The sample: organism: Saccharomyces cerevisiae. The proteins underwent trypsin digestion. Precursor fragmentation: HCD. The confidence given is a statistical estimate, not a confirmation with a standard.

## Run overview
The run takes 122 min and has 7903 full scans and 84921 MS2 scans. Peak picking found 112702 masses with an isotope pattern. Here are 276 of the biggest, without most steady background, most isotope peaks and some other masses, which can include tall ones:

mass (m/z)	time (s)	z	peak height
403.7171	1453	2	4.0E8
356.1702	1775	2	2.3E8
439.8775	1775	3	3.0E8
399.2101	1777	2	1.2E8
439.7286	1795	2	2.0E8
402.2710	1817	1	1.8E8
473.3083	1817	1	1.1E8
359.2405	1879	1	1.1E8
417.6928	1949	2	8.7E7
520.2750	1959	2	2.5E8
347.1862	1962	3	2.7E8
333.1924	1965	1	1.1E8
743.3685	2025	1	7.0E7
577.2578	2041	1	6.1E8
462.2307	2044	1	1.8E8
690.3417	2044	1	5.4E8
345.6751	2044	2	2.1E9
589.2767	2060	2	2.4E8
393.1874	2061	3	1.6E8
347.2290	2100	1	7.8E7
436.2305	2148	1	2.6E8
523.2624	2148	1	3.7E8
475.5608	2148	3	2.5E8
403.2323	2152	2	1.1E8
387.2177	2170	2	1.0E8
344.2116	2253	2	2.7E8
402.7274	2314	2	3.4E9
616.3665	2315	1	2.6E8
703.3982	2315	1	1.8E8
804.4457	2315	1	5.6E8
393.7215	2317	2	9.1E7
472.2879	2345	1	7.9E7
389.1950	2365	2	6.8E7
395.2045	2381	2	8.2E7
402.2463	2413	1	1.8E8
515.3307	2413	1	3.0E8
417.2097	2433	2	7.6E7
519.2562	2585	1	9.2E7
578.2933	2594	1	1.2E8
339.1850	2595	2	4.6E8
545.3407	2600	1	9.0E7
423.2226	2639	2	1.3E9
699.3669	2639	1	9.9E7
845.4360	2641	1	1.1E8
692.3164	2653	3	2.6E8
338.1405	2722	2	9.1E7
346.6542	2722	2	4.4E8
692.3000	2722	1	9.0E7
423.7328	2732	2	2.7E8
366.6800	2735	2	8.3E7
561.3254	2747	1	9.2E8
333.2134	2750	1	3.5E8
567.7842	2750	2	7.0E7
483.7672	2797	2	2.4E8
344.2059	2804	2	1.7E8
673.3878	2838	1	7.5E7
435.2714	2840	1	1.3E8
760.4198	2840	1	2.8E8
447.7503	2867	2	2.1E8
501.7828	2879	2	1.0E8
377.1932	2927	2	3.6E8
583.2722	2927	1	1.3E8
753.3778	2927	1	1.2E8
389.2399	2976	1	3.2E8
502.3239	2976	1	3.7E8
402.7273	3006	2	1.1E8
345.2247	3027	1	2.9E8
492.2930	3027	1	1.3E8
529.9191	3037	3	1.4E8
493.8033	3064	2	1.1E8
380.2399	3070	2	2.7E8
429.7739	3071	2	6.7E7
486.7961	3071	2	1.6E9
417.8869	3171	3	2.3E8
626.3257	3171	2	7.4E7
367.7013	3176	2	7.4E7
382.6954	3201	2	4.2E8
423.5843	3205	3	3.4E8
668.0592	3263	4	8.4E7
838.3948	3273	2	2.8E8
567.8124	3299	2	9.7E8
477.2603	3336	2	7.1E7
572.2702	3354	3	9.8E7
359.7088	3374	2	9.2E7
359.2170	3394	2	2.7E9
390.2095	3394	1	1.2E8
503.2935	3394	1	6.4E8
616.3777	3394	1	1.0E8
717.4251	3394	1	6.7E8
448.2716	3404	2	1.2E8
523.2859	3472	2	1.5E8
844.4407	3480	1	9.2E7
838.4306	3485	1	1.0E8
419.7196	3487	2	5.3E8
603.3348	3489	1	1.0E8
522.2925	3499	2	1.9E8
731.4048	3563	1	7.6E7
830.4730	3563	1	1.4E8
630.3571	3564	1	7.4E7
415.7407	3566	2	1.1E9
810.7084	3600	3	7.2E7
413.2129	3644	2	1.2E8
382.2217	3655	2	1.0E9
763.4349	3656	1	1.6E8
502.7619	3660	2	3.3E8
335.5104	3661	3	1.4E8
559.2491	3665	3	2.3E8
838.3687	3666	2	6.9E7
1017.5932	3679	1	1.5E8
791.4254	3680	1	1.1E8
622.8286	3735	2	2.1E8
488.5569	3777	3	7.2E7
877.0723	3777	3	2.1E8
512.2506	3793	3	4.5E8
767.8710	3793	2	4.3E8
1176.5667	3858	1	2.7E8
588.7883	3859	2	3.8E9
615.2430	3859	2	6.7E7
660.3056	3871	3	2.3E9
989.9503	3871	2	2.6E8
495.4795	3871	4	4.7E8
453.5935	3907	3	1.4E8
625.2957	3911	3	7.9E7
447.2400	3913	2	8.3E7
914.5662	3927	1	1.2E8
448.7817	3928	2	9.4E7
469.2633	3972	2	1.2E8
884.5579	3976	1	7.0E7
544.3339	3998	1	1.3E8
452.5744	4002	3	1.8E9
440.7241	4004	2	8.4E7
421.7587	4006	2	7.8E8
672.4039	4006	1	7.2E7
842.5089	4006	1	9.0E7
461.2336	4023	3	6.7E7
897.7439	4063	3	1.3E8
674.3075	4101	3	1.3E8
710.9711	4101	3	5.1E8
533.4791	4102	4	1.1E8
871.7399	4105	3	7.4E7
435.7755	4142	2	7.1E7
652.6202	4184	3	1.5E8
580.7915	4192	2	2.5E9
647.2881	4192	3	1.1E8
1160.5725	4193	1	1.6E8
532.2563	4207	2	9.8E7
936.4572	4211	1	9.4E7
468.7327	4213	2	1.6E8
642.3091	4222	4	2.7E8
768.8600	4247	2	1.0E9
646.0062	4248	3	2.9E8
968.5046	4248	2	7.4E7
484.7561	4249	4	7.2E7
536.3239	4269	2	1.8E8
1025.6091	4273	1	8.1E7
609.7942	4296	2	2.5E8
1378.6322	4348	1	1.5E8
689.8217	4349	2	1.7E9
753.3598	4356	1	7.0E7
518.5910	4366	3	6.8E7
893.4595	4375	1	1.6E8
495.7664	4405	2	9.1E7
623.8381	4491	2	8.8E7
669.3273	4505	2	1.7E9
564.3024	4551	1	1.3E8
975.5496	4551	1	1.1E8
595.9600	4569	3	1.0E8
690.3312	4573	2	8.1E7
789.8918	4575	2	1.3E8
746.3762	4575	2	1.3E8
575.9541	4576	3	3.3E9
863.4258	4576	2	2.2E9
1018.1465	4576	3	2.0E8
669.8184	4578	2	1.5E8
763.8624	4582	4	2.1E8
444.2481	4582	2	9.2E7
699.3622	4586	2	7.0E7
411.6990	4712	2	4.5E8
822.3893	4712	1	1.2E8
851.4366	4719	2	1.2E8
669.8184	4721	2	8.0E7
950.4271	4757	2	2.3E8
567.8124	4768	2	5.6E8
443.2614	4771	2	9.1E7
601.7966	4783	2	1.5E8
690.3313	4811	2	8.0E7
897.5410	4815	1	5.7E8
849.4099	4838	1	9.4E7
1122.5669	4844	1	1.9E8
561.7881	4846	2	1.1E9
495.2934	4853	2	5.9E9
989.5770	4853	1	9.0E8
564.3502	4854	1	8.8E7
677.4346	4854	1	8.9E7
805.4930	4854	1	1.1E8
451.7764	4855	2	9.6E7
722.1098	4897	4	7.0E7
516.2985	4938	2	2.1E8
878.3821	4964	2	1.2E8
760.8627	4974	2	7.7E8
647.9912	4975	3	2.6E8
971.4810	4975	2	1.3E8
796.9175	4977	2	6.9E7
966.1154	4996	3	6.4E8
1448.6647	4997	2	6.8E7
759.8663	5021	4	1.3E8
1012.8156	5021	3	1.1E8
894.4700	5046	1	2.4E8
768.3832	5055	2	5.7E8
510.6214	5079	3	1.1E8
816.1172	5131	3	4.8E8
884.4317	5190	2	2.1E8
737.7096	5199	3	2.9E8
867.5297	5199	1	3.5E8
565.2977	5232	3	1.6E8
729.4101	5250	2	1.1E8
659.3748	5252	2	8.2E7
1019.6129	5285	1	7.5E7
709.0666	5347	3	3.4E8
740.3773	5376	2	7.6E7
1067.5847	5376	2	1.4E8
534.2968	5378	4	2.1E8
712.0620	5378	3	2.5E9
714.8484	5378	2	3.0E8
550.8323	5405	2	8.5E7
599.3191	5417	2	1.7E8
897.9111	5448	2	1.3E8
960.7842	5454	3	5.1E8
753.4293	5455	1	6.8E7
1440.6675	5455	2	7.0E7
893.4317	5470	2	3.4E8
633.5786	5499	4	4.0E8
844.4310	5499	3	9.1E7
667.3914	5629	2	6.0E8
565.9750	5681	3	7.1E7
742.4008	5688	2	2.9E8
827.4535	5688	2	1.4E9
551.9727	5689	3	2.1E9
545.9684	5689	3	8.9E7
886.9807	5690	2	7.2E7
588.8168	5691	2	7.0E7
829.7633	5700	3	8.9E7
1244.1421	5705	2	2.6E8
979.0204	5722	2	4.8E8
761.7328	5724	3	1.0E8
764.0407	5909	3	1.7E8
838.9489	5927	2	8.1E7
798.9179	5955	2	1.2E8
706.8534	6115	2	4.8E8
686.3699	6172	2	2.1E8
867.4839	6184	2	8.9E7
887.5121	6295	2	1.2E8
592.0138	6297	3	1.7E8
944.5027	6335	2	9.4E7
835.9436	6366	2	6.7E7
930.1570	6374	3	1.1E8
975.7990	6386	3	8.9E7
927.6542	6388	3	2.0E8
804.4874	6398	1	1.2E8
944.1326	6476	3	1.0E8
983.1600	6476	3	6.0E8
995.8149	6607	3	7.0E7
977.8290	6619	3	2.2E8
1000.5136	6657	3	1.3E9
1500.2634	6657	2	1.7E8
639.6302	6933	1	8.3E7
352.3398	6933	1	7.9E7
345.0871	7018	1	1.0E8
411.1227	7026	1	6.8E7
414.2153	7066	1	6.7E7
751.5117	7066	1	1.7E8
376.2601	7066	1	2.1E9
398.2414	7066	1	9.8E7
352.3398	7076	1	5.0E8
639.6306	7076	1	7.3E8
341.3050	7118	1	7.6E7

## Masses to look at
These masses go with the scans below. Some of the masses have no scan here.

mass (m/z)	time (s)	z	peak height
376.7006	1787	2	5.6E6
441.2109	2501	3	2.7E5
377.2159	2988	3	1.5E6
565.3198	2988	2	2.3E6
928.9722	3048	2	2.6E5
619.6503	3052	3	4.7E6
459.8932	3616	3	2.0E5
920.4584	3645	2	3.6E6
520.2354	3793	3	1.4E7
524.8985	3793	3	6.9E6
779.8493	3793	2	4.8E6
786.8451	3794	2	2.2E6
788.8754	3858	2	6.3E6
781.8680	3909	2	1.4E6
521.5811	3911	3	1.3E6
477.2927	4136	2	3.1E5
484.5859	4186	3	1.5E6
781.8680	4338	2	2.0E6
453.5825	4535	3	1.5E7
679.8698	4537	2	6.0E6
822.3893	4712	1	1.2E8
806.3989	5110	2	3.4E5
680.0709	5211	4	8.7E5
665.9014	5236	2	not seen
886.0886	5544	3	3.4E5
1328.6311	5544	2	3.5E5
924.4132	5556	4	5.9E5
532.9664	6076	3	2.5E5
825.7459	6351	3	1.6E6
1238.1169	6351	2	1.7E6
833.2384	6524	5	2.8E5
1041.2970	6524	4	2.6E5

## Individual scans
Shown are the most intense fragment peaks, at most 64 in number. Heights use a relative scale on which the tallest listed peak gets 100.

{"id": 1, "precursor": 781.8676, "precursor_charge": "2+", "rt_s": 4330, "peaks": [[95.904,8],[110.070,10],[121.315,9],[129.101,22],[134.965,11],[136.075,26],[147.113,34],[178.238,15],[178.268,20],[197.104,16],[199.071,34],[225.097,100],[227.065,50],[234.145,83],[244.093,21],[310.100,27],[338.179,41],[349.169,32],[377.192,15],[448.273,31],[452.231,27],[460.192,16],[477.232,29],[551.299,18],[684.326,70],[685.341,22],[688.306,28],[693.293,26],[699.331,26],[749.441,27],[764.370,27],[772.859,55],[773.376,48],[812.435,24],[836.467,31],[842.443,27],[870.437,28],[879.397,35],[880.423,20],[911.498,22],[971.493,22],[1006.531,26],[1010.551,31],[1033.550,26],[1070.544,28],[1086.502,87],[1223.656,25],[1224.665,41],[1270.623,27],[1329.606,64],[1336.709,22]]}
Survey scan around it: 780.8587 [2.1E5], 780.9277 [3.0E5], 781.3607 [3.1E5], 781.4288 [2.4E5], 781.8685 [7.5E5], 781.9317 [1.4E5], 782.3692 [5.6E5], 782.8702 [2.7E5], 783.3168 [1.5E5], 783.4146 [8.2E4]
Proposed peptides:
1. [Formyl]-RDGVLDSVTDQDSK (prob. 0.70)
Identified fragments: 1086.502 is b10; 234.145 is y2; 684.326 is b6; 1329.606 is b12; 772.859 is parent-H2O²⁺; 879.397 is y8; 147.113 is y1; 349.169 is y3; 477.232 is y4; 870.437 is b8; 693.293 is y6; 129.101 is y1-H2O; 971.493 is b9; 551.299 is b5-H2O

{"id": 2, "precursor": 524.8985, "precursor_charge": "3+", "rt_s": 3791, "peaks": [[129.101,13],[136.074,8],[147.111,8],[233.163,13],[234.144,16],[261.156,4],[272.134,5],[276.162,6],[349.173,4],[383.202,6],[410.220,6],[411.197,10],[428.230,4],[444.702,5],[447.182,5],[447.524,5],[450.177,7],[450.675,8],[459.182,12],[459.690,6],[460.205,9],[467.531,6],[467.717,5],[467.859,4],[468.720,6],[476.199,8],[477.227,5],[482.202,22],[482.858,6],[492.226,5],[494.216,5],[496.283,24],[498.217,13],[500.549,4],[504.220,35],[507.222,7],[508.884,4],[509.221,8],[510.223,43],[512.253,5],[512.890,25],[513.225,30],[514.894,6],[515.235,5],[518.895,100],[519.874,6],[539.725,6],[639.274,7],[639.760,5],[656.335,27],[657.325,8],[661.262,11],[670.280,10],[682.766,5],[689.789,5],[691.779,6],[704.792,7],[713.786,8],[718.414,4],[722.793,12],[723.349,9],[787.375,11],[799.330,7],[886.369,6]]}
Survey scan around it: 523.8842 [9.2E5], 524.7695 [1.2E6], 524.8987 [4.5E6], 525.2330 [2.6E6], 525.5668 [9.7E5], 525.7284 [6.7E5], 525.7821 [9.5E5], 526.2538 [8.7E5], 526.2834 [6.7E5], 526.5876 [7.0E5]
Proposed peptides:
1. RDGVLDSVTDQDSK, carrying a calcium ion in place of two protons (+37.947 Da) at an undetermined site (prob. 0.90)
Identified fragments: 518.895 is parent-H2O³⁺; 656.335 is b6; 234.144 is y2; 129.101 is y1-H2O; 459.182 is y8²⁺; 661.262 is b12-H2O²⁺; 411.197 is b4-NH3; 670.280 is b12²⁺; 460.205 is y4-NH3; 713.786 is b13²⁺; 147.111 is y1; 450.675 is y8-NH3²⁺; 704.792 is b13-H2O²⁺; 450.177 is y8-H2O²⁺; 410.220 is b4-H2O; 539.725 is b10-H2O²⁺; 272.134 is b2; 477.227 is y4; 428.230 is b4; 349.173 is y3

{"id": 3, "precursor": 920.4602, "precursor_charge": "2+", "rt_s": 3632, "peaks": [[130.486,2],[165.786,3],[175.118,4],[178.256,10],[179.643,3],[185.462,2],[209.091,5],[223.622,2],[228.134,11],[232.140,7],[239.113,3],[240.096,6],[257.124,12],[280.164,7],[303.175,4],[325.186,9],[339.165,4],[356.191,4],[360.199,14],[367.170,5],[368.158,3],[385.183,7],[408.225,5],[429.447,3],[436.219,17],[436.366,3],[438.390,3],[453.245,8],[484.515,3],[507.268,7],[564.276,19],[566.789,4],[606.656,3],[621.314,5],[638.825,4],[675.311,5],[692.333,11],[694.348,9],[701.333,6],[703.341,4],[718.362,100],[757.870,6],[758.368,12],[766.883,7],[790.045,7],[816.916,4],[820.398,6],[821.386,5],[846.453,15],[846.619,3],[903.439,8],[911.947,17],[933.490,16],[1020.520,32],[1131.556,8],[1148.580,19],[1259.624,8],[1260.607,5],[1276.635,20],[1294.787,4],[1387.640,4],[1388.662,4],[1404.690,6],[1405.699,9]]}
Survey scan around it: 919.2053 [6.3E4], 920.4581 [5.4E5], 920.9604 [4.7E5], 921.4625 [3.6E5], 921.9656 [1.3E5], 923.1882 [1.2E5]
Proposed peptides:
1. [Gln->pyro-Glu]-QPVQQQQSSKPNFGAGR (prob. 0.99)
Identified fragments: 718.362 is y7; 1020.520 is y10; 1276.635 is y12; 1148.580 is y11; 564.276 is b5; 436.219 is b4; 911.947 is parent-NH3²⁺; 933.490 is y9; 846.453 is y8; 360.199 is y4; 257.124 is internal-QQ; 758.368 is y14-NH3²⁺; 228.134 is internal-VQ; 692.333 is b6; 325.186 is internal-PVQ; 694.348 is y13-NH3²⁺; 1405.699 is y13 iso1; 453.245 is internal-PVQQ; 1131.556 is y11-NH3; 1259.624 is y12-NH3; 232.140 is y2; 507.268 is y5; 766.883 is y14²⁺; 280.164 is a3; 385.183 is internal-QQQ; 701.333 is y7-NH3; 757.870 is y14-H2O²⁺; 1404.690 is y13; 820.398 is b7; 209.091 is b2; 621.314 is y6; 408.225 is a4; 675.311 is b6-NH3; 303.175 is y3; 638.825 is y12²⁺; 175.118 is y1; 356.191 is internal-VQQ

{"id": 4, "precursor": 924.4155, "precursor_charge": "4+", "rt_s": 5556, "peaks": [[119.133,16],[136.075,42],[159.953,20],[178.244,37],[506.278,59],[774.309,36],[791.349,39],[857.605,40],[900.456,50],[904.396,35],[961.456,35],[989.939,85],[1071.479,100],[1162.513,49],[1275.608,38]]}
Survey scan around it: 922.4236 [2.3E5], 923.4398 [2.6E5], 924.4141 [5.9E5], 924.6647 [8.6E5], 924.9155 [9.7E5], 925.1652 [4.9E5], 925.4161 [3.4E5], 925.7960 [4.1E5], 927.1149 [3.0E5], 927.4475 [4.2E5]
Proposed peptides:
1. LSENEAM[+15.9949]IYTNDGVYGNMNC[+71.0371]ILFDHQEPHPR (prob. 0.60)
Identified fragments: 1071.479 is y17²⁺; 989.939 is y16²⁺; 506.278 is y4; 900.456 is y7; 1162.513 is y9; 136.075 is imm Y; 1275.608 is y10; 961.456 is y15²⁺; 904.396 is b8

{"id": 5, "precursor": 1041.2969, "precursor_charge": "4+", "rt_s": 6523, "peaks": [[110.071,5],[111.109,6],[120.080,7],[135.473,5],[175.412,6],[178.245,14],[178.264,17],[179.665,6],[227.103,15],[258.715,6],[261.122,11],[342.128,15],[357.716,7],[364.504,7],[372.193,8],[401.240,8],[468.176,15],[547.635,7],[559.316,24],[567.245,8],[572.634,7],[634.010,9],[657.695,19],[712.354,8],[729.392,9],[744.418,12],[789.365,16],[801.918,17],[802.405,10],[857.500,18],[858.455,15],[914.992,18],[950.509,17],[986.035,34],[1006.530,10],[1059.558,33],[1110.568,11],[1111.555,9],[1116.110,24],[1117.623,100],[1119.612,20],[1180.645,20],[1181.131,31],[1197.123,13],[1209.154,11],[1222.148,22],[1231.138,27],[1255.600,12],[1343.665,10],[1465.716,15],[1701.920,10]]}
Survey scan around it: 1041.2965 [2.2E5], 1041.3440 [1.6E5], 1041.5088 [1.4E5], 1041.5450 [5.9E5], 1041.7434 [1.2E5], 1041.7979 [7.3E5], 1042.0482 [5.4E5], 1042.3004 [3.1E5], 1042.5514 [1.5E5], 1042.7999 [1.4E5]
Proposed peptides:
1. LASDHQHPQLQPIHILAAFIETPEDGSVPYLQNLIEK (prob. 0.90)
Identified fragments: 1117.623 is y9; 986.035 is b18²⁺; 1059.558 is b19²⁺; 1231.138 is b22²⁺; 1116.110 is b20²⁺; 559.316 is y9²⁺; 1222.148 is b22-H2O²⁺; 1180.645 is b21²⁺; 657.695 is b18³⁺; 914.992 is b16²⁺; 857.500 is y7; 950.509 is b17²⁺; 801.918 is b14²⁺; 789.365 is b7; 342.128 is internal-PED; 227.103 is internal-PE; 858.455 is b15²⁺; 1255.600 is b11; 744.418 is y6; 261.122 is internal-PY; 729.392 is y13-H2O²⁺; 634.010 is b17³⁺; 120.080 is imm F; 572.634 is b15³⁺; 110.071 is imm H

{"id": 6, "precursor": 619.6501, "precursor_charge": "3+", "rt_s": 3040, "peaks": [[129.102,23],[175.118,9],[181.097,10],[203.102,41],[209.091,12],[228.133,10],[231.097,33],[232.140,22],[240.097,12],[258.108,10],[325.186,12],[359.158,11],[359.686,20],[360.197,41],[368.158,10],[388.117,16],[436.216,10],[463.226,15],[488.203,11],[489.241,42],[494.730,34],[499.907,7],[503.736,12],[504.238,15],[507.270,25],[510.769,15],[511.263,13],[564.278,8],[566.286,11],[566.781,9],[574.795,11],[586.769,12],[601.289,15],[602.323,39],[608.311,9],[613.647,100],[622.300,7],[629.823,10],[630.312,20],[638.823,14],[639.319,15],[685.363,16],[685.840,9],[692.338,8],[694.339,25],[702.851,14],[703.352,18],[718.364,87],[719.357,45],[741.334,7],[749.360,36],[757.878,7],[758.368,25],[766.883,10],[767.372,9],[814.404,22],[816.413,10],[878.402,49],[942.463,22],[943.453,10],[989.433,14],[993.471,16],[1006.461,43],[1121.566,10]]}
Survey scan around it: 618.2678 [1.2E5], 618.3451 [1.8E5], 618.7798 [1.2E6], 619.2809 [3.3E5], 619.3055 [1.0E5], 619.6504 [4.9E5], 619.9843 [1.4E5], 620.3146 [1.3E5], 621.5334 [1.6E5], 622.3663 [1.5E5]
Compared with scan 3, this peptide measures about 17.02 Da heavier. The peaks in common include scan 3's y1, y2, y4, y5, y7, y12²⁺ and y14²⁺.
Proposed peptides:
1. QPVQQQQSSKPNFGAGR (prob. 0.99)
Identified fragments: 613.647 is parent-H2O³⁺; 718.364 is y7; 360.197 is y4; 694.339 is y13-NH3²⁺; 758.368 is y14-NH3²⁺; 507.270 is y5; 232.140 is y2; 630.312 is y12-NH3²⁺; 359.686 is y7²⁺; 703.352 is y13²⁺ iso1; 993.471 is b9-H2O; 510.769 is y10²⁺; 639.319 is y12²⁺ iso1; 702.851 is y13²⁺; 638.823 is y12²⁺; 209.091 is b2-NH3; 325.186 is b3; 566.286 is y11-NH3²⁺; 574.795 is y11²⁺; 766.883 is y14²⁺; 1121.566 is b10-H2O; 228.133 is internal-VQ; 816.413 is y15²⁺; 436.216 is b4-NH3; 629.823 is y12-H2O²⁺; 175.118 is y1; 564.278 is b5-NH3; 692.338 is b6-NH3; 757.878 is y14-H2O²⁺

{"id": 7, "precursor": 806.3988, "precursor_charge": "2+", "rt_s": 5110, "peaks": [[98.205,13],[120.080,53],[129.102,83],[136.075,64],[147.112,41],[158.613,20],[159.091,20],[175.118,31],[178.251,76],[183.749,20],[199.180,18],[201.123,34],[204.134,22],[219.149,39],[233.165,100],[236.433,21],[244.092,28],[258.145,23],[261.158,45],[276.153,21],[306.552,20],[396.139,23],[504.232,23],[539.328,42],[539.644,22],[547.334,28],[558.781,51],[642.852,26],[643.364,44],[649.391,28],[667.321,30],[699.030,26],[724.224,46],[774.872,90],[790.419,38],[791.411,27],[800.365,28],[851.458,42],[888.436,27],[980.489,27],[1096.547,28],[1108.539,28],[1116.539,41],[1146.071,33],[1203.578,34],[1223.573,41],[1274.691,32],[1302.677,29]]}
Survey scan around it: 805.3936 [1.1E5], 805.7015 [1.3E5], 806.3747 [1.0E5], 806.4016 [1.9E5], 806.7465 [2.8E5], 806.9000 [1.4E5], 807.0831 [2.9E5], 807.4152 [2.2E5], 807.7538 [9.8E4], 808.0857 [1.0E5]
Proposed peptides:
1. FIQDQEN[Deamidated]SFLIEK (prob. 0.95)
Identified fragments: 233.165 is a2; 129.102 is y1-H2O; 120.080 is imm F; 261.158 is b2; 851.458 is y7; 1223.573 is b10; 147.112 is y1; 667.321 is y11-H2O²⁺; 1108.539 is y9; 649.391 is y5; 980.489 is y8; 258.145 is y2-H2O; 276.153 is y2

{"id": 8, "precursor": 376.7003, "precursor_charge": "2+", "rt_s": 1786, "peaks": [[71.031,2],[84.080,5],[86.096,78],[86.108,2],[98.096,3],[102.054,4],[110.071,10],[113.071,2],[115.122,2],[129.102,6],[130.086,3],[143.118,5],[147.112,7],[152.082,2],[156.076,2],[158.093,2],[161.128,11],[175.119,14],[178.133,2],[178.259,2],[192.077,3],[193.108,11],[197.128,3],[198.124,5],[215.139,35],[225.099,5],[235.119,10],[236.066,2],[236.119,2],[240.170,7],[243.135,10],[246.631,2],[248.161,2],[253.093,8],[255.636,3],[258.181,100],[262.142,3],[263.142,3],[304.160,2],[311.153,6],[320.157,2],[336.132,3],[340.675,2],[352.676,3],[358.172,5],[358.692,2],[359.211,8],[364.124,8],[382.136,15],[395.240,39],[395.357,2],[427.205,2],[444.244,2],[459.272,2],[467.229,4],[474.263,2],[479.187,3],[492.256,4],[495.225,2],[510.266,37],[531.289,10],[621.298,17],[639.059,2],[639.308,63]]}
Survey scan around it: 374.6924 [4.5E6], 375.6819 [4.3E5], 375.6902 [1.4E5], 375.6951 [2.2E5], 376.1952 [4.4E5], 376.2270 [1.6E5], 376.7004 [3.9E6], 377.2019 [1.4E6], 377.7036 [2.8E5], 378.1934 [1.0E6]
Proposed peptides: no confident match

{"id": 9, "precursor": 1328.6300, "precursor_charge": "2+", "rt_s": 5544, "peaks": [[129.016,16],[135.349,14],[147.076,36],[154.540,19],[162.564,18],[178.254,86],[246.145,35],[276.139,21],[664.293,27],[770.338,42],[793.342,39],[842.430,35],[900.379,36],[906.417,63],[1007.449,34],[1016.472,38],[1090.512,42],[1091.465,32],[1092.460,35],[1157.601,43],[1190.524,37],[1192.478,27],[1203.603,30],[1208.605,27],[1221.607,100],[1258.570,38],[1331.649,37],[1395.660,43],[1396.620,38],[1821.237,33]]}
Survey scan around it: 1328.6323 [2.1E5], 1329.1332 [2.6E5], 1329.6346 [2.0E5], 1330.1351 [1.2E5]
Proposed peptides:
1. M[+15.9949]KSDSVEITTIC[+71.0371]PDVENSQFVVQ (prob. 0.90)
Identified fragments: 1221.607 is b11; 906.417 is b8; 1157.601 is b11-CH4SO; 1395.660 is b12; 1090.512 is b10-H2O; 793.342 is b7; 1331.649 is b12-CH4SO; 147.076 is y1; 246.145 is y2; 842.430 is b8-CH4SO; 1203.603 is b11-H2O; 664.293 is b6; 276.139 is b2

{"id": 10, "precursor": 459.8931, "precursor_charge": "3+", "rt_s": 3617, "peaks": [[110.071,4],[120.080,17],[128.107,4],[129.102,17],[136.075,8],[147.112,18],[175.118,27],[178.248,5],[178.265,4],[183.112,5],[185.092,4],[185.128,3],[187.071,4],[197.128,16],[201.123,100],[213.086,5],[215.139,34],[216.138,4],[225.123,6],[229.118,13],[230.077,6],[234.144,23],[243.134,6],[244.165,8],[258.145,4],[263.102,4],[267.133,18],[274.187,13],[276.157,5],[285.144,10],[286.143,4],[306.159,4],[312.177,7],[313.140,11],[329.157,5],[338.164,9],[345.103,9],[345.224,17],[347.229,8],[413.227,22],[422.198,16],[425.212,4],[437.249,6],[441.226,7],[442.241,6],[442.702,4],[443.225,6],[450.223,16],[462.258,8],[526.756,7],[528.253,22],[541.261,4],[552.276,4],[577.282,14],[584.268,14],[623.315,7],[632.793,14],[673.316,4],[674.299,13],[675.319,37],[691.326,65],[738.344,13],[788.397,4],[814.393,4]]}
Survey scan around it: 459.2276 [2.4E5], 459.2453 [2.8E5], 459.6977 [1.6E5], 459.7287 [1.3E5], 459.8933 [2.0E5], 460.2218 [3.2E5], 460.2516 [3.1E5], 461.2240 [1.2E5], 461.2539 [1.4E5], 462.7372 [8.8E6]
Proposed peptides:
1. LPDADKDADYVR (prob. 0.90)
Identified fragments: 175.118 is y1; 422.198 is y11³⁺; 584.268 is y10²⁺; 632.793 is y11²⁺; 738.344 is y6; 274.187 is y2; 136.075 is imm Y; 623.315 is y5; 526.756 is y9²⁺; 437.249 is y3; 552.276 is y4; 425.212 is y7-NH3²⁺

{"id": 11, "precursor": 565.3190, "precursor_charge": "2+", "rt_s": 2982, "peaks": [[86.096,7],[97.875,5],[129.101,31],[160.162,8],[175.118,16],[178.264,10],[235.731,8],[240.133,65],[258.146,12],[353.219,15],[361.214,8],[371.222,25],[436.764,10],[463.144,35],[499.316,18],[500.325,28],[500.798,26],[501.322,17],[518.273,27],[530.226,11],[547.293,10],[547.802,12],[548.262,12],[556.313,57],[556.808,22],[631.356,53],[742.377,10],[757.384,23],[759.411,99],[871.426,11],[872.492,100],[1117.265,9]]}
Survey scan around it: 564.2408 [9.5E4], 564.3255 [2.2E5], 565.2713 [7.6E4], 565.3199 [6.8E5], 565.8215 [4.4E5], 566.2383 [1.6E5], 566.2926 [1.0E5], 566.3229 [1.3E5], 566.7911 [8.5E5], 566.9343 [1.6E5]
Proposed peptides:
1. EKIQLNQTR (prob. 0.99)
Identified fragments: 872.492 is y7; 759.411 is y6; 240.133 is b2-H2O; 556.313 is parent-H2O²⁺; 631.356 is y5; 518.273 is y4; 500.798 is y8²⁺; 371.222 is b3; 556.808 is parent-NH3²⁺; 175.118 is y1; 353.219 is b3-H2O; 258.146 is b2; 742.377 is y6-NH3; 86.096 is imm L/I

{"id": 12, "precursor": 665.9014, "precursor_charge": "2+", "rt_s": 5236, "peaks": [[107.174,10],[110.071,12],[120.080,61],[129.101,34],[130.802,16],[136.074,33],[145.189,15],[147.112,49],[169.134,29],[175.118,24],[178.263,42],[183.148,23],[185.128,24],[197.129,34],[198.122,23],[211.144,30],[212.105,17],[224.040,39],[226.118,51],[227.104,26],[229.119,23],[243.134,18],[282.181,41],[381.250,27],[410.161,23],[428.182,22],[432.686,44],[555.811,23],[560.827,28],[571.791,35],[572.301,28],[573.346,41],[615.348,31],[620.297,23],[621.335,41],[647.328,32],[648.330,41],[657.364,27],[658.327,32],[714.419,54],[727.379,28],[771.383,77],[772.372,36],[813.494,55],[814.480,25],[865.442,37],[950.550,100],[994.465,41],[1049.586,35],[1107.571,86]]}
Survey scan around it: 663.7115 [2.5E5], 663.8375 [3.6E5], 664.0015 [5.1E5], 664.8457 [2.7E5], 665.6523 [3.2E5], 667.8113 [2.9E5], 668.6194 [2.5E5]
Proposed peptides:
1. PLAVHVVNVLGGR (prob. 0.99)
Identified fragments: 950.550 is y9; 813.494 is y8; 714.419 is y7; 282.181 is b3; 615.348 is y6; 211.144 is b2; 560.827 is y11²⁺; 381.250 is b4; 175.118 is y1; 183.148 is a2; 110.071 is imm H

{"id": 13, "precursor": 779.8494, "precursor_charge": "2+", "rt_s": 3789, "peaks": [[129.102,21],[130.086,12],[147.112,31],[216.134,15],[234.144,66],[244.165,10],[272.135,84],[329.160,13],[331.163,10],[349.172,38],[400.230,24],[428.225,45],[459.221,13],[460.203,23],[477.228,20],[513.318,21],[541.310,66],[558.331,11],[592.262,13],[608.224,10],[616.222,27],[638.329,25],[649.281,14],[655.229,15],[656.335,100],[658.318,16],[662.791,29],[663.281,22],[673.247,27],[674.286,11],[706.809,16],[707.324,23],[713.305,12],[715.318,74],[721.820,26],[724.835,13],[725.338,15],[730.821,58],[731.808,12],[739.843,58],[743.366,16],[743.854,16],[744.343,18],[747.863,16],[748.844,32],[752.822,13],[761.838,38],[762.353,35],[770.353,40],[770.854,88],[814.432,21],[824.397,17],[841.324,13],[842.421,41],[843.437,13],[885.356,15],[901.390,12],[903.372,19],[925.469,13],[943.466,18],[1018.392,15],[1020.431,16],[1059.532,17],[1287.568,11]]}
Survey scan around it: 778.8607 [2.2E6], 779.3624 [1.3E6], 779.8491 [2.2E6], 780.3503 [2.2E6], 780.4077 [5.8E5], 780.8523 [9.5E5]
Against scan 2, this peptide measures about 13.99 Da lighter. Shared peaks include that scan's b2, b4, b6, y1, y2, y3 and y4. Moved by the same mass, divided by the ion's charge: that scan's b12²⁺ to 663.281.
Proposed peptides:
1. RDGVLDSVTDQDSK and an aluminium ion in place of three protons (+23.958 Da), position not fixed by the fragments (prob. 0.90)
Identified fragments: 656.335 is b6; 770.854 is parent-H2O²⁺; 272.135 is b2; 541.310 is b5; 234.144 is y2; 428.225 is b4; 842.421 is b8; 349.172 is y3; 147.112 is y1; 616.222 is y5; 638.329 is b6-H2O; 400.230 is a4; 460.203 is y4-NH3; 663.281 is b12²⁺; 129.102 is y1-H2O; 477.228 is y4; 903.372 is y8; 943.466 is b9; 706.809 is b13²⁺; 743.366 is b7; 1018.392 is y9; 885.356 is y8-H2O; 216.134 is y2-H2O; 925.469 is b9-H2O; 459.221 is y4-H2O; 329.160 is b3; 130.086 is y1-NH3; 1287.568 is y12; 331.163 is y3-H2O

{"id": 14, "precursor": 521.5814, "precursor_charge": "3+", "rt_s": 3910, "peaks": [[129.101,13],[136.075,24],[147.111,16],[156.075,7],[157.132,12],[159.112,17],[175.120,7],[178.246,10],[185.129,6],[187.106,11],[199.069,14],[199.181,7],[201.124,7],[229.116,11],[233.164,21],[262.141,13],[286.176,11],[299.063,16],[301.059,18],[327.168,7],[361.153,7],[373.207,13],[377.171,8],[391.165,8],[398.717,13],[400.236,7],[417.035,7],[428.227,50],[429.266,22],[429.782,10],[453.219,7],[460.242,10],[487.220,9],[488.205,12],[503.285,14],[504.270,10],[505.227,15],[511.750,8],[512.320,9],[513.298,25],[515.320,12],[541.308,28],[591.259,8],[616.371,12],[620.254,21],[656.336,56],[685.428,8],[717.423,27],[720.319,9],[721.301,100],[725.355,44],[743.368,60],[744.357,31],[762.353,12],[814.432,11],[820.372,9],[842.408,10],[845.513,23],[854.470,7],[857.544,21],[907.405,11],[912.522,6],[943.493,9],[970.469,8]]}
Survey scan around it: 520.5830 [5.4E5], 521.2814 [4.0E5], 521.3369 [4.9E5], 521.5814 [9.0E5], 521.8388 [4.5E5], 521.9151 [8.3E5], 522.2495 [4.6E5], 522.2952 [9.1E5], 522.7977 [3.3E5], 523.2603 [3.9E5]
Compared with scan 13, this peptide measures about 4.04 Da heavier. The peaks in common include that scan's b4, b5, b6, b7 and y1. Shifted by that mass: that scan's y5 to 620.254, y8 to 907.405.
Proposed peptides:
1. RDGVLDSVTDQDS[Formyl]K (prob. 0.90)
Identified fragments: 721.301 is y6; 743.368 is b7; 656.336 is b6; 428.227 is b4; 725.355 is b7-H2O; 541.308 is b5; 620.254 is y5; 159.112 is internal-SV-CO; 147.111 is y1; 505.227 is y4; 262.141 is y2; 129.101 is y1-H2O; 488.205 is y4-NH3; 907.405 is y8; 187.106 is internal-SV; 820.372 is y7; 487.220 is y4-H2O; 943.493 is b9; 377.171 is y3; 361.153 is y6²⁺; 156.075 is b3-H2O²⁺; 201.124 is internal-VT

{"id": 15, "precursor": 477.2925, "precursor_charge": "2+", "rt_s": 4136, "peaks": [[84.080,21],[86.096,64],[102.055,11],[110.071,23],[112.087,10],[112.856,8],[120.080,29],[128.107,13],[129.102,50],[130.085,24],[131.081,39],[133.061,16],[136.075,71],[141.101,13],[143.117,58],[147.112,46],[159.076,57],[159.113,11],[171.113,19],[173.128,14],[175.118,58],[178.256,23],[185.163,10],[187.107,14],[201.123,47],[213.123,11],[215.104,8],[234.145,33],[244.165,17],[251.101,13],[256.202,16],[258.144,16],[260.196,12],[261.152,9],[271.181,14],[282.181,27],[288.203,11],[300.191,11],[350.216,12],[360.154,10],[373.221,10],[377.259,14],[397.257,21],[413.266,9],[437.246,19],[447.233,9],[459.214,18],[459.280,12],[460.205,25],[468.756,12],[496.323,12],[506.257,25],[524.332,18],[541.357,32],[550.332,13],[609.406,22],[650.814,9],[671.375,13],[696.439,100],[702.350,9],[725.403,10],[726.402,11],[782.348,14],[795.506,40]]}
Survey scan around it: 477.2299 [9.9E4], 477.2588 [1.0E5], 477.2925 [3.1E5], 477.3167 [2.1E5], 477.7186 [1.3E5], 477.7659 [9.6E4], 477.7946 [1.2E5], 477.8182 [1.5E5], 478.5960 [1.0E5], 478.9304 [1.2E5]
Proposed peptides:
1. SAVSIVHLK (prob. 0.99)
Identified fragments: 696.439 is y6; 86.096 is imm L/I; 159.076 is b2; 129.102 is y1-H2O; 147.112 is y1; 795.506 is y7; 131.081 is a2; 282.181 is internal-VSI-H2O; 130.085 is y1-NH3; 110.071 is imm H; 609.406 is y5; 397.257 is y3; 84.080 is imm K-NH3; 437.246 is internal-SIVH; 258.144 is b3; 260.196 is y2; 350.216 is internal-IVH; 496.323 is y4; 300.191 is internal-VSI

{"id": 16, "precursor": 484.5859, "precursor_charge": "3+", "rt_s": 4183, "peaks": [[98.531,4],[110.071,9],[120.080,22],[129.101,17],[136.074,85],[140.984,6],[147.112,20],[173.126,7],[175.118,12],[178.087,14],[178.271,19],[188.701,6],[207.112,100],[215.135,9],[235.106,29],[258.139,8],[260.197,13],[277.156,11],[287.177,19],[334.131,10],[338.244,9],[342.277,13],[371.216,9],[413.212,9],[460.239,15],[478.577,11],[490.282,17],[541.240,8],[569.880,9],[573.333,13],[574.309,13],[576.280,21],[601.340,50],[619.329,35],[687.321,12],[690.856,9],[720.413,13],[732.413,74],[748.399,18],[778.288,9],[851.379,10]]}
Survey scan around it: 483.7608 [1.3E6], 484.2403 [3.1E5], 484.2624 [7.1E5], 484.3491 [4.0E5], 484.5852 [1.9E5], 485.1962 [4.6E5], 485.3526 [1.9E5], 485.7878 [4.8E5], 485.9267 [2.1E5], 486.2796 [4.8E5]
Proposed peptides:
1. AYRPLFQYHEK (prob. 0.99)
Identified fragments: 207.112 is y3²⁺; 136.074 is imm Y; 601.340 is b5; 235.106 is b2; 120.080 is imm F; 576.280 is y4; 147.112 is y1; 129.101 is y1-H2O; 687.321 is y5-NH3; 478.577 is parent-H2O³⁺; 413.212 is y3; 690.856 is y10²⁺; 110.071 is imm H

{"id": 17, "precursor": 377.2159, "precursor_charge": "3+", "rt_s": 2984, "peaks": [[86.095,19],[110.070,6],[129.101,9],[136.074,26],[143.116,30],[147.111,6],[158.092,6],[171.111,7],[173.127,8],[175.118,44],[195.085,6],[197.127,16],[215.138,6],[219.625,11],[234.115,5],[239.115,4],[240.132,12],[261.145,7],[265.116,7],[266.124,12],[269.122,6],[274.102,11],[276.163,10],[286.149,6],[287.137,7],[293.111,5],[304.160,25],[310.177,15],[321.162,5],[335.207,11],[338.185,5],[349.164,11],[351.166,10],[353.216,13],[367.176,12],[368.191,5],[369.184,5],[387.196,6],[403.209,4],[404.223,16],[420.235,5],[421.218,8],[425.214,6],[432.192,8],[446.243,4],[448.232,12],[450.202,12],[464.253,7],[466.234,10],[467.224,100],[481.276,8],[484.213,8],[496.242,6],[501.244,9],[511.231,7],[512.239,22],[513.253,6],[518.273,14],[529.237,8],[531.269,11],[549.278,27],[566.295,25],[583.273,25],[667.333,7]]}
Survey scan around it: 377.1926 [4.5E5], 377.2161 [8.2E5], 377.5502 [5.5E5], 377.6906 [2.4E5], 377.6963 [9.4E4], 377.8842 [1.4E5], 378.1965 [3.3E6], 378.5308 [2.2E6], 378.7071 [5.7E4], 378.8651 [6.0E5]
Proposed peptides:
1. EKIQLNQTR (prob. 0.98)
Identified fragments: 175.118 is y1; 86.095 is imm L/I; 404.223 is y3; 518.273 is y4; 353.216 is b3-H2O; 240.132 is b2-H2O; 276.163 is y2; 501.244 is y4-NH3; 481.276 is b4-H2O; 158.092 is y1-NH3; 387.196 is y3-NH3

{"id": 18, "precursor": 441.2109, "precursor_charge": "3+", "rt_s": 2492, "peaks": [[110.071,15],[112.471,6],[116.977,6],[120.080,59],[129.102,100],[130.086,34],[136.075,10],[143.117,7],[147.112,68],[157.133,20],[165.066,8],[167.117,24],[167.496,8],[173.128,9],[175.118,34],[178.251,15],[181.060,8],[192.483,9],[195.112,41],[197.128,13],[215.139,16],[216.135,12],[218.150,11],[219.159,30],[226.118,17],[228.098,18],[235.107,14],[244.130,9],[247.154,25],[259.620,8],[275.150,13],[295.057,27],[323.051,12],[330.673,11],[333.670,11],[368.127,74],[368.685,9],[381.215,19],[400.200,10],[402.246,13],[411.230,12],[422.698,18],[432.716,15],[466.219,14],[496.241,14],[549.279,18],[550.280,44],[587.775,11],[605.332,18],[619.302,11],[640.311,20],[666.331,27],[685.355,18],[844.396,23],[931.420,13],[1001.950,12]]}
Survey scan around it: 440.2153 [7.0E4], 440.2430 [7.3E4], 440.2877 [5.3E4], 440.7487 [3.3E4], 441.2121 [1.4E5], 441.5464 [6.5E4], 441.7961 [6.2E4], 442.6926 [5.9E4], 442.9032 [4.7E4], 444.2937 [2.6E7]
Proposed peptides:
1. FDKSPNHDYAK (prob. 0.99)
Identified fragments: 129.102 is y1-H2O; 147.112 is y1; 120.080 is imm F; 130.086 is y1-NH3; 844.396 is y7; 381.215 is y3; 422.698 is y7²⁺; 110.071 is imm H; 466.219 is y8²⁺; 235.107 is a2; 496.241 is y4; 931.420 is y8; 587.775 is y10²⁺; 218.150 is y2; 136.075 is imm Y

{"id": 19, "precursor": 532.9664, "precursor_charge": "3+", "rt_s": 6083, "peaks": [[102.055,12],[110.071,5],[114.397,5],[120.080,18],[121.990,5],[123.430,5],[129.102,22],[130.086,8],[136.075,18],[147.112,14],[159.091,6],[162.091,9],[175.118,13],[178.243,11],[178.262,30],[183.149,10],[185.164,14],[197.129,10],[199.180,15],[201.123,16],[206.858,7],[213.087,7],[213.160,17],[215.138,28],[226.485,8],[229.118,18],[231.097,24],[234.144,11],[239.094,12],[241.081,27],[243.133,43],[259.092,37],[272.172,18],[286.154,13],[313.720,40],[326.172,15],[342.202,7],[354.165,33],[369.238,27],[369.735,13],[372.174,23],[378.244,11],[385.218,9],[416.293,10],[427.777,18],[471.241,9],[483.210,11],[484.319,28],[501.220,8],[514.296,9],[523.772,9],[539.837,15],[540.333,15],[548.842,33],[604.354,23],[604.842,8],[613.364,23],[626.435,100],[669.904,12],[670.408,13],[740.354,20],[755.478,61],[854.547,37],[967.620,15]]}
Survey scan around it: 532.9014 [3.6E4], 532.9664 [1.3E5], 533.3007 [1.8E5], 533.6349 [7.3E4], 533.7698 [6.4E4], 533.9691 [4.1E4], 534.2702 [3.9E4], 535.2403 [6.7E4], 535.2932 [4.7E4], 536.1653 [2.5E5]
Proposed peptides:
1. EELEELVEPLLKR (prob. 0.99)
Identified fragments: 626.435 is y5; 755.478 is y6; 243.133 is internal-EL; 313.720 is y5²⁺; 259.092 is b2; 854.547 is y7; 548.842 is y9²⁺; 354.165 is b3-H2O; 484.319 is y8²⁺; 215.138 is internal-EL-CO; 241.081 is b2-H2O; 369.238 is y6-H2O²⁺; 231.097 is a2; 613.364 is y10²⁺; 372.174 is b3; 604.354 is y10-H2O²⁺; 427.777 is y7²⁺; 229.118 is internal-VE; 213.160 is internal-LV; 201.123 is internal-VE-CO; 326.172 is internal-VEP; 967.620 is y8; 539.837 is y9-H2O²⁺; 540.333 is y9-NH3²⁺; 185.164 is internal-LV-CO; 670.408 is y11²⁺ iso1; 175.118 is y1; 369.735 is y6-NH3²⁺; 102.055 is a1; 669.904 is y11²⁺; 483.210 is b4-H2O; 378.244 is y6²⁺; 416.293 is y3; 604.842 is y10-NH3²⁺; 501.220 is b4; 342.202 is internal-ELV

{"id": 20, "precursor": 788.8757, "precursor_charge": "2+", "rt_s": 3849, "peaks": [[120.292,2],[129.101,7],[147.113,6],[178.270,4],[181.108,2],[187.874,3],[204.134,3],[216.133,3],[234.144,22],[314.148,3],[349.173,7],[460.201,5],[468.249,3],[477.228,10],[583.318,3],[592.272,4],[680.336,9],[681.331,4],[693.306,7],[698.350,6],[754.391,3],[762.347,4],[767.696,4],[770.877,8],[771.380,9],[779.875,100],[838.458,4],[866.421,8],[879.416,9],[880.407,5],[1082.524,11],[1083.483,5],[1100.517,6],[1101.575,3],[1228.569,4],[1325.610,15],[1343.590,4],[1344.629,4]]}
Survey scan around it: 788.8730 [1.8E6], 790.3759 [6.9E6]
Against scan 2, this peptide measures about 4.06 Da heavier. Recurring here: that scan's y1, y2, y3 and y4.
Proposed peptides:
1. [Acetyl]-RDGVLDSVTDQDSK (prob. 0.80)
Identified fragments: 779.875 is parent-H2O²⁺; 234.144 is y2; 1325.610 is b12-H2O; 1082.524 is b10-H2O; 477.228 is y4; 879.416 is y8; 680.336 is b6-H2O; 866.421 is b8-H2O; 349.173 is y3; 693.306 is y6; 129.101 is y1-H2O; 1100.517 is b10; 147.113 is y1; 698.350 is b6; 1083.483 is b10-NH3; 460.201 is y4-NH3; 681.331 is b6-NH3; 1343.590 is b12; 1228.569 is b11; 314.148 is b2; 583.318 is b5; 216.133 is y2-H2O

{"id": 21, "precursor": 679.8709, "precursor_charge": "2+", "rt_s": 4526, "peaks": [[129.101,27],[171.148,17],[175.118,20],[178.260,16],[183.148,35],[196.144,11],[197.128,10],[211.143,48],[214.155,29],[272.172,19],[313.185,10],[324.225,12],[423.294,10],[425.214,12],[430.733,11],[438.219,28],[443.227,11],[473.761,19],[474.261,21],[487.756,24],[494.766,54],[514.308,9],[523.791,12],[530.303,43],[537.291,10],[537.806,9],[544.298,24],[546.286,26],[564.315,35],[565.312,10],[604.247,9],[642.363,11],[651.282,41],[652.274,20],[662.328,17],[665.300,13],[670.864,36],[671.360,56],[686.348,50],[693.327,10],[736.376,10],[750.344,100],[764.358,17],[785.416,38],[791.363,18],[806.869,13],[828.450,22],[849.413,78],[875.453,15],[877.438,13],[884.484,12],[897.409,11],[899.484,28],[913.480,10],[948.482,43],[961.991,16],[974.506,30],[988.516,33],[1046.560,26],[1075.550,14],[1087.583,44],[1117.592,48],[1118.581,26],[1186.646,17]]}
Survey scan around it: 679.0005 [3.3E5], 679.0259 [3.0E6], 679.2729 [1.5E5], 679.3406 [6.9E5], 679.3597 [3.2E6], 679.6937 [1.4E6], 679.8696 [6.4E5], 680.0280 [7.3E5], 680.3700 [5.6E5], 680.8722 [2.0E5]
Proposed peptides:
1. QIAFAWQNKPR (prob. 0.99)
Identified fragments: 671.360 is parent-NH3²⁺; 1117.592 is y9; 1087.583 is b9; 670.864 is parent-H2O²⁺; 214.155 is a2; 899.484 is y7; 1046.560 is y8; 544.298 is b9²⁺; 828.450 is y6; 175.118 is y1; 272.172 is y2; 642.363 is y5; 443.227 is b4-NH3; 313.185 is b3; 514.308 is y4

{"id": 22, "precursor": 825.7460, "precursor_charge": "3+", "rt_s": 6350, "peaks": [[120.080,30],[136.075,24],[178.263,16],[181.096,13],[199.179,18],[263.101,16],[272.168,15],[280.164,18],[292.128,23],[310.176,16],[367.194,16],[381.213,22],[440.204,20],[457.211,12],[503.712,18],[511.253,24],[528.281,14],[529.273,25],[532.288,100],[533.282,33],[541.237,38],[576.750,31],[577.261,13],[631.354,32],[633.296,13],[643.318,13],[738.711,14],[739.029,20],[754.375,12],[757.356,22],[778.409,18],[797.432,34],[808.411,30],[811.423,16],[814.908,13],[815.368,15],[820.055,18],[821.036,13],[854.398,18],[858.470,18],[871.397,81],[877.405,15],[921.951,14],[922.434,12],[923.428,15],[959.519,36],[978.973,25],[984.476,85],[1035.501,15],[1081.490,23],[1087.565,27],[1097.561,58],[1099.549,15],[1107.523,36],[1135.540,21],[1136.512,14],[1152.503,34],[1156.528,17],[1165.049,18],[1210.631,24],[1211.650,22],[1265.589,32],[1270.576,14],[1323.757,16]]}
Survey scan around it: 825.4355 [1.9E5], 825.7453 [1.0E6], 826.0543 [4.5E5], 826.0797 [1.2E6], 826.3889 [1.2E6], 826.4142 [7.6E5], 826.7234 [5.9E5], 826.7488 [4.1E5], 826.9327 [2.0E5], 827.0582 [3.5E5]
Proposed peptides:
1. YQQLNETM[Oxidation]GALLLLNNDFAYK (prob. 0.99)
Identified fragments: 984.476 is y8; 871.397 is y7; 1097.561 is y9; 1152.503 is b10; 533.282 is b4; 1265.589 is b11; 120.080 is imm F; 511.253 is y4-NH3; 136.075 is imm Y; 1210.631 is y10; 292.128 is b2; 381.213 is y3; 757.356 is y6; 820.055 is parent-NH3³⁺; 310.176 is y2; 877.405 is b7; 528.281 is y4; 643.318 is y5

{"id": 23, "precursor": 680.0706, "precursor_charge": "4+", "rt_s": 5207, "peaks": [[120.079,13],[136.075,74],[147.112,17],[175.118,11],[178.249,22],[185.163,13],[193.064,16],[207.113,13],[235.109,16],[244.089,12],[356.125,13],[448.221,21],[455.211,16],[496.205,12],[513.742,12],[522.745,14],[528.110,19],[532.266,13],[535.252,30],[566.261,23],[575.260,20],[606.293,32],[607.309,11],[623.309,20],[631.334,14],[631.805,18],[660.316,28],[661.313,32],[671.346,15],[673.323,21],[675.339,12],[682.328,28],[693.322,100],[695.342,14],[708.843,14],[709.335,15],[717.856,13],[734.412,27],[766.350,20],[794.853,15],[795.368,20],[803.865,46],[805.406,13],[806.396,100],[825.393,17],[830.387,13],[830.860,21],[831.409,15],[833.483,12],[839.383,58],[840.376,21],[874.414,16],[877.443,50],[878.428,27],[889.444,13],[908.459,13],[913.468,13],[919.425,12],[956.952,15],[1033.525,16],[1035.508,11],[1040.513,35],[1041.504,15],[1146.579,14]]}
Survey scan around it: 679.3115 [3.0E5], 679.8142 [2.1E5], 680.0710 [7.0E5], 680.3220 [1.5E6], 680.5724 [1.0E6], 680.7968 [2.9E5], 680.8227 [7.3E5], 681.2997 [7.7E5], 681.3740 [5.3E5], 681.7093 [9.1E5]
Proposed peptides:
1. GHSHIVQDC[+71.0371]TLTADGAYALSASWDK (prob. 0.90)
Identified fragments: 693.322 is y6; 806.396 is y7; 136.075 is imm Y; 839.383 is b16²⁺; 877.443 is y8; 803.865 is b15²⁺; 1040.513 is y9; 606.293 is y5; 535.252 is y4; 682.328 is b12²⁺; 566.261 is b10-H2O²⁺; 448.221 is y3; 673.323 is b12-H2O²⁺; 830.860 is b16-NH3²⁺; 795.368 is b15-NH3²⁺; 766.350 is b14-H2O²⁺; 575.260 is b10²⁺; 631.805 is b11²⁺; 147.112 is y1; 235.109 is internal-AY; 455.211 is b12³⁺; 874.414 is b8; 794.853 is b15-H2O²⁺; 709.335 is b13-NH3²⁺; 631.334 is b6; 708.843 is b13-H2O²⁺; 532.266 is b5; 207.113 is internal-AY-CO; 717.856 is b13²⁺; 830.387 is b16-H2O²⁺

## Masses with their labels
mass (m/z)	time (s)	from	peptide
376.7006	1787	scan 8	no label
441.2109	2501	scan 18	FDKSPNHDYAK
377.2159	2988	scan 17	EKIQLNQTR
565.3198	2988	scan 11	EKIQLNQTR
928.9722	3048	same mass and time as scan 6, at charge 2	QPVQQQQSSKPNFGAGR
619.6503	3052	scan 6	QPVQQQQSSKPNFGAGR
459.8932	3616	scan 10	LPDADKDADYVR
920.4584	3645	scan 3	[Gln->pyro-Glu]-QPVQQQQSSKPNFGAGR
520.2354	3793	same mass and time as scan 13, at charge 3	RDGVLDSVTDQDSK, carrying an aluminium ion in place of three protons (+23.958 Da) at an undetermined site
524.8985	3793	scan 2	RDGVLDSVTDQDSK plus a calcium ion in place of two protons (+37.947 Da), site not determined
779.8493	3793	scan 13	RDGVLDSVTDQDSK plus an aluminium ion in place of three protons (+23.958 Da), site not determined
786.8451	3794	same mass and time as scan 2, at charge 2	RDGVLDSVTDQDSK, carrying a calcium ion in place of two protons (+37.947 Da) at an undetermined site
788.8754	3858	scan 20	[Acetyl]-RDGVLDSVTDQDSK (uncertain)
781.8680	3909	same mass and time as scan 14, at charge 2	RDGVLDSVTDQDS[Formyl]K
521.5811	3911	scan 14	RDGVLDSVTDQDS[Formyl]K
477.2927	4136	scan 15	SAVSIVHLK
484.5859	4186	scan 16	AYRPLFQYHEK
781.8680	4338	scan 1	[Formyl]-RDGVLDSVTDQDSK (uncertain)
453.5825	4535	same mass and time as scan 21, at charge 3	QIAFAWQNKPR
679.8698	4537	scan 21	QIAFAWQNKPR
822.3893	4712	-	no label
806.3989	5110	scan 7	FIQDQEN[Deamidated]SFLIEK
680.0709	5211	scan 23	GHSHIVQDC[+71.0371]TLTADGAYALSASWDK
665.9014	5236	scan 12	PLAVHVVNVLGGR
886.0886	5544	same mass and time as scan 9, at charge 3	M[+15.9949]KSDSVEITTIC[+71.0371]PDVENSQFVVQ
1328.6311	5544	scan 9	M[+15.9949]KSDSVEITTIC[+71.0371]PDVENSQFVVQ
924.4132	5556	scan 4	LSENEAM[+15.9949]IYTNDGVYGNMNC[+71.0371]ILFDHQEPHPR (uncertain)
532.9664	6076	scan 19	EELEELVEPLLKR
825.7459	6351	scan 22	YQQLNETM[Oxidation]GALLLLNNDFAYK
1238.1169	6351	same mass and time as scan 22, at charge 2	YQQLNETM[Oxidation]GALLLLNNDFAYK
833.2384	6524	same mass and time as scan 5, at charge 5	LASDHQHPQLQPIHILAAFIETPEDGSVPYLQNLIEK
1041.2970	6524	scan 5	LASDHQHPQLQPIHILAAFIETPEDGSVPYLQNLIEK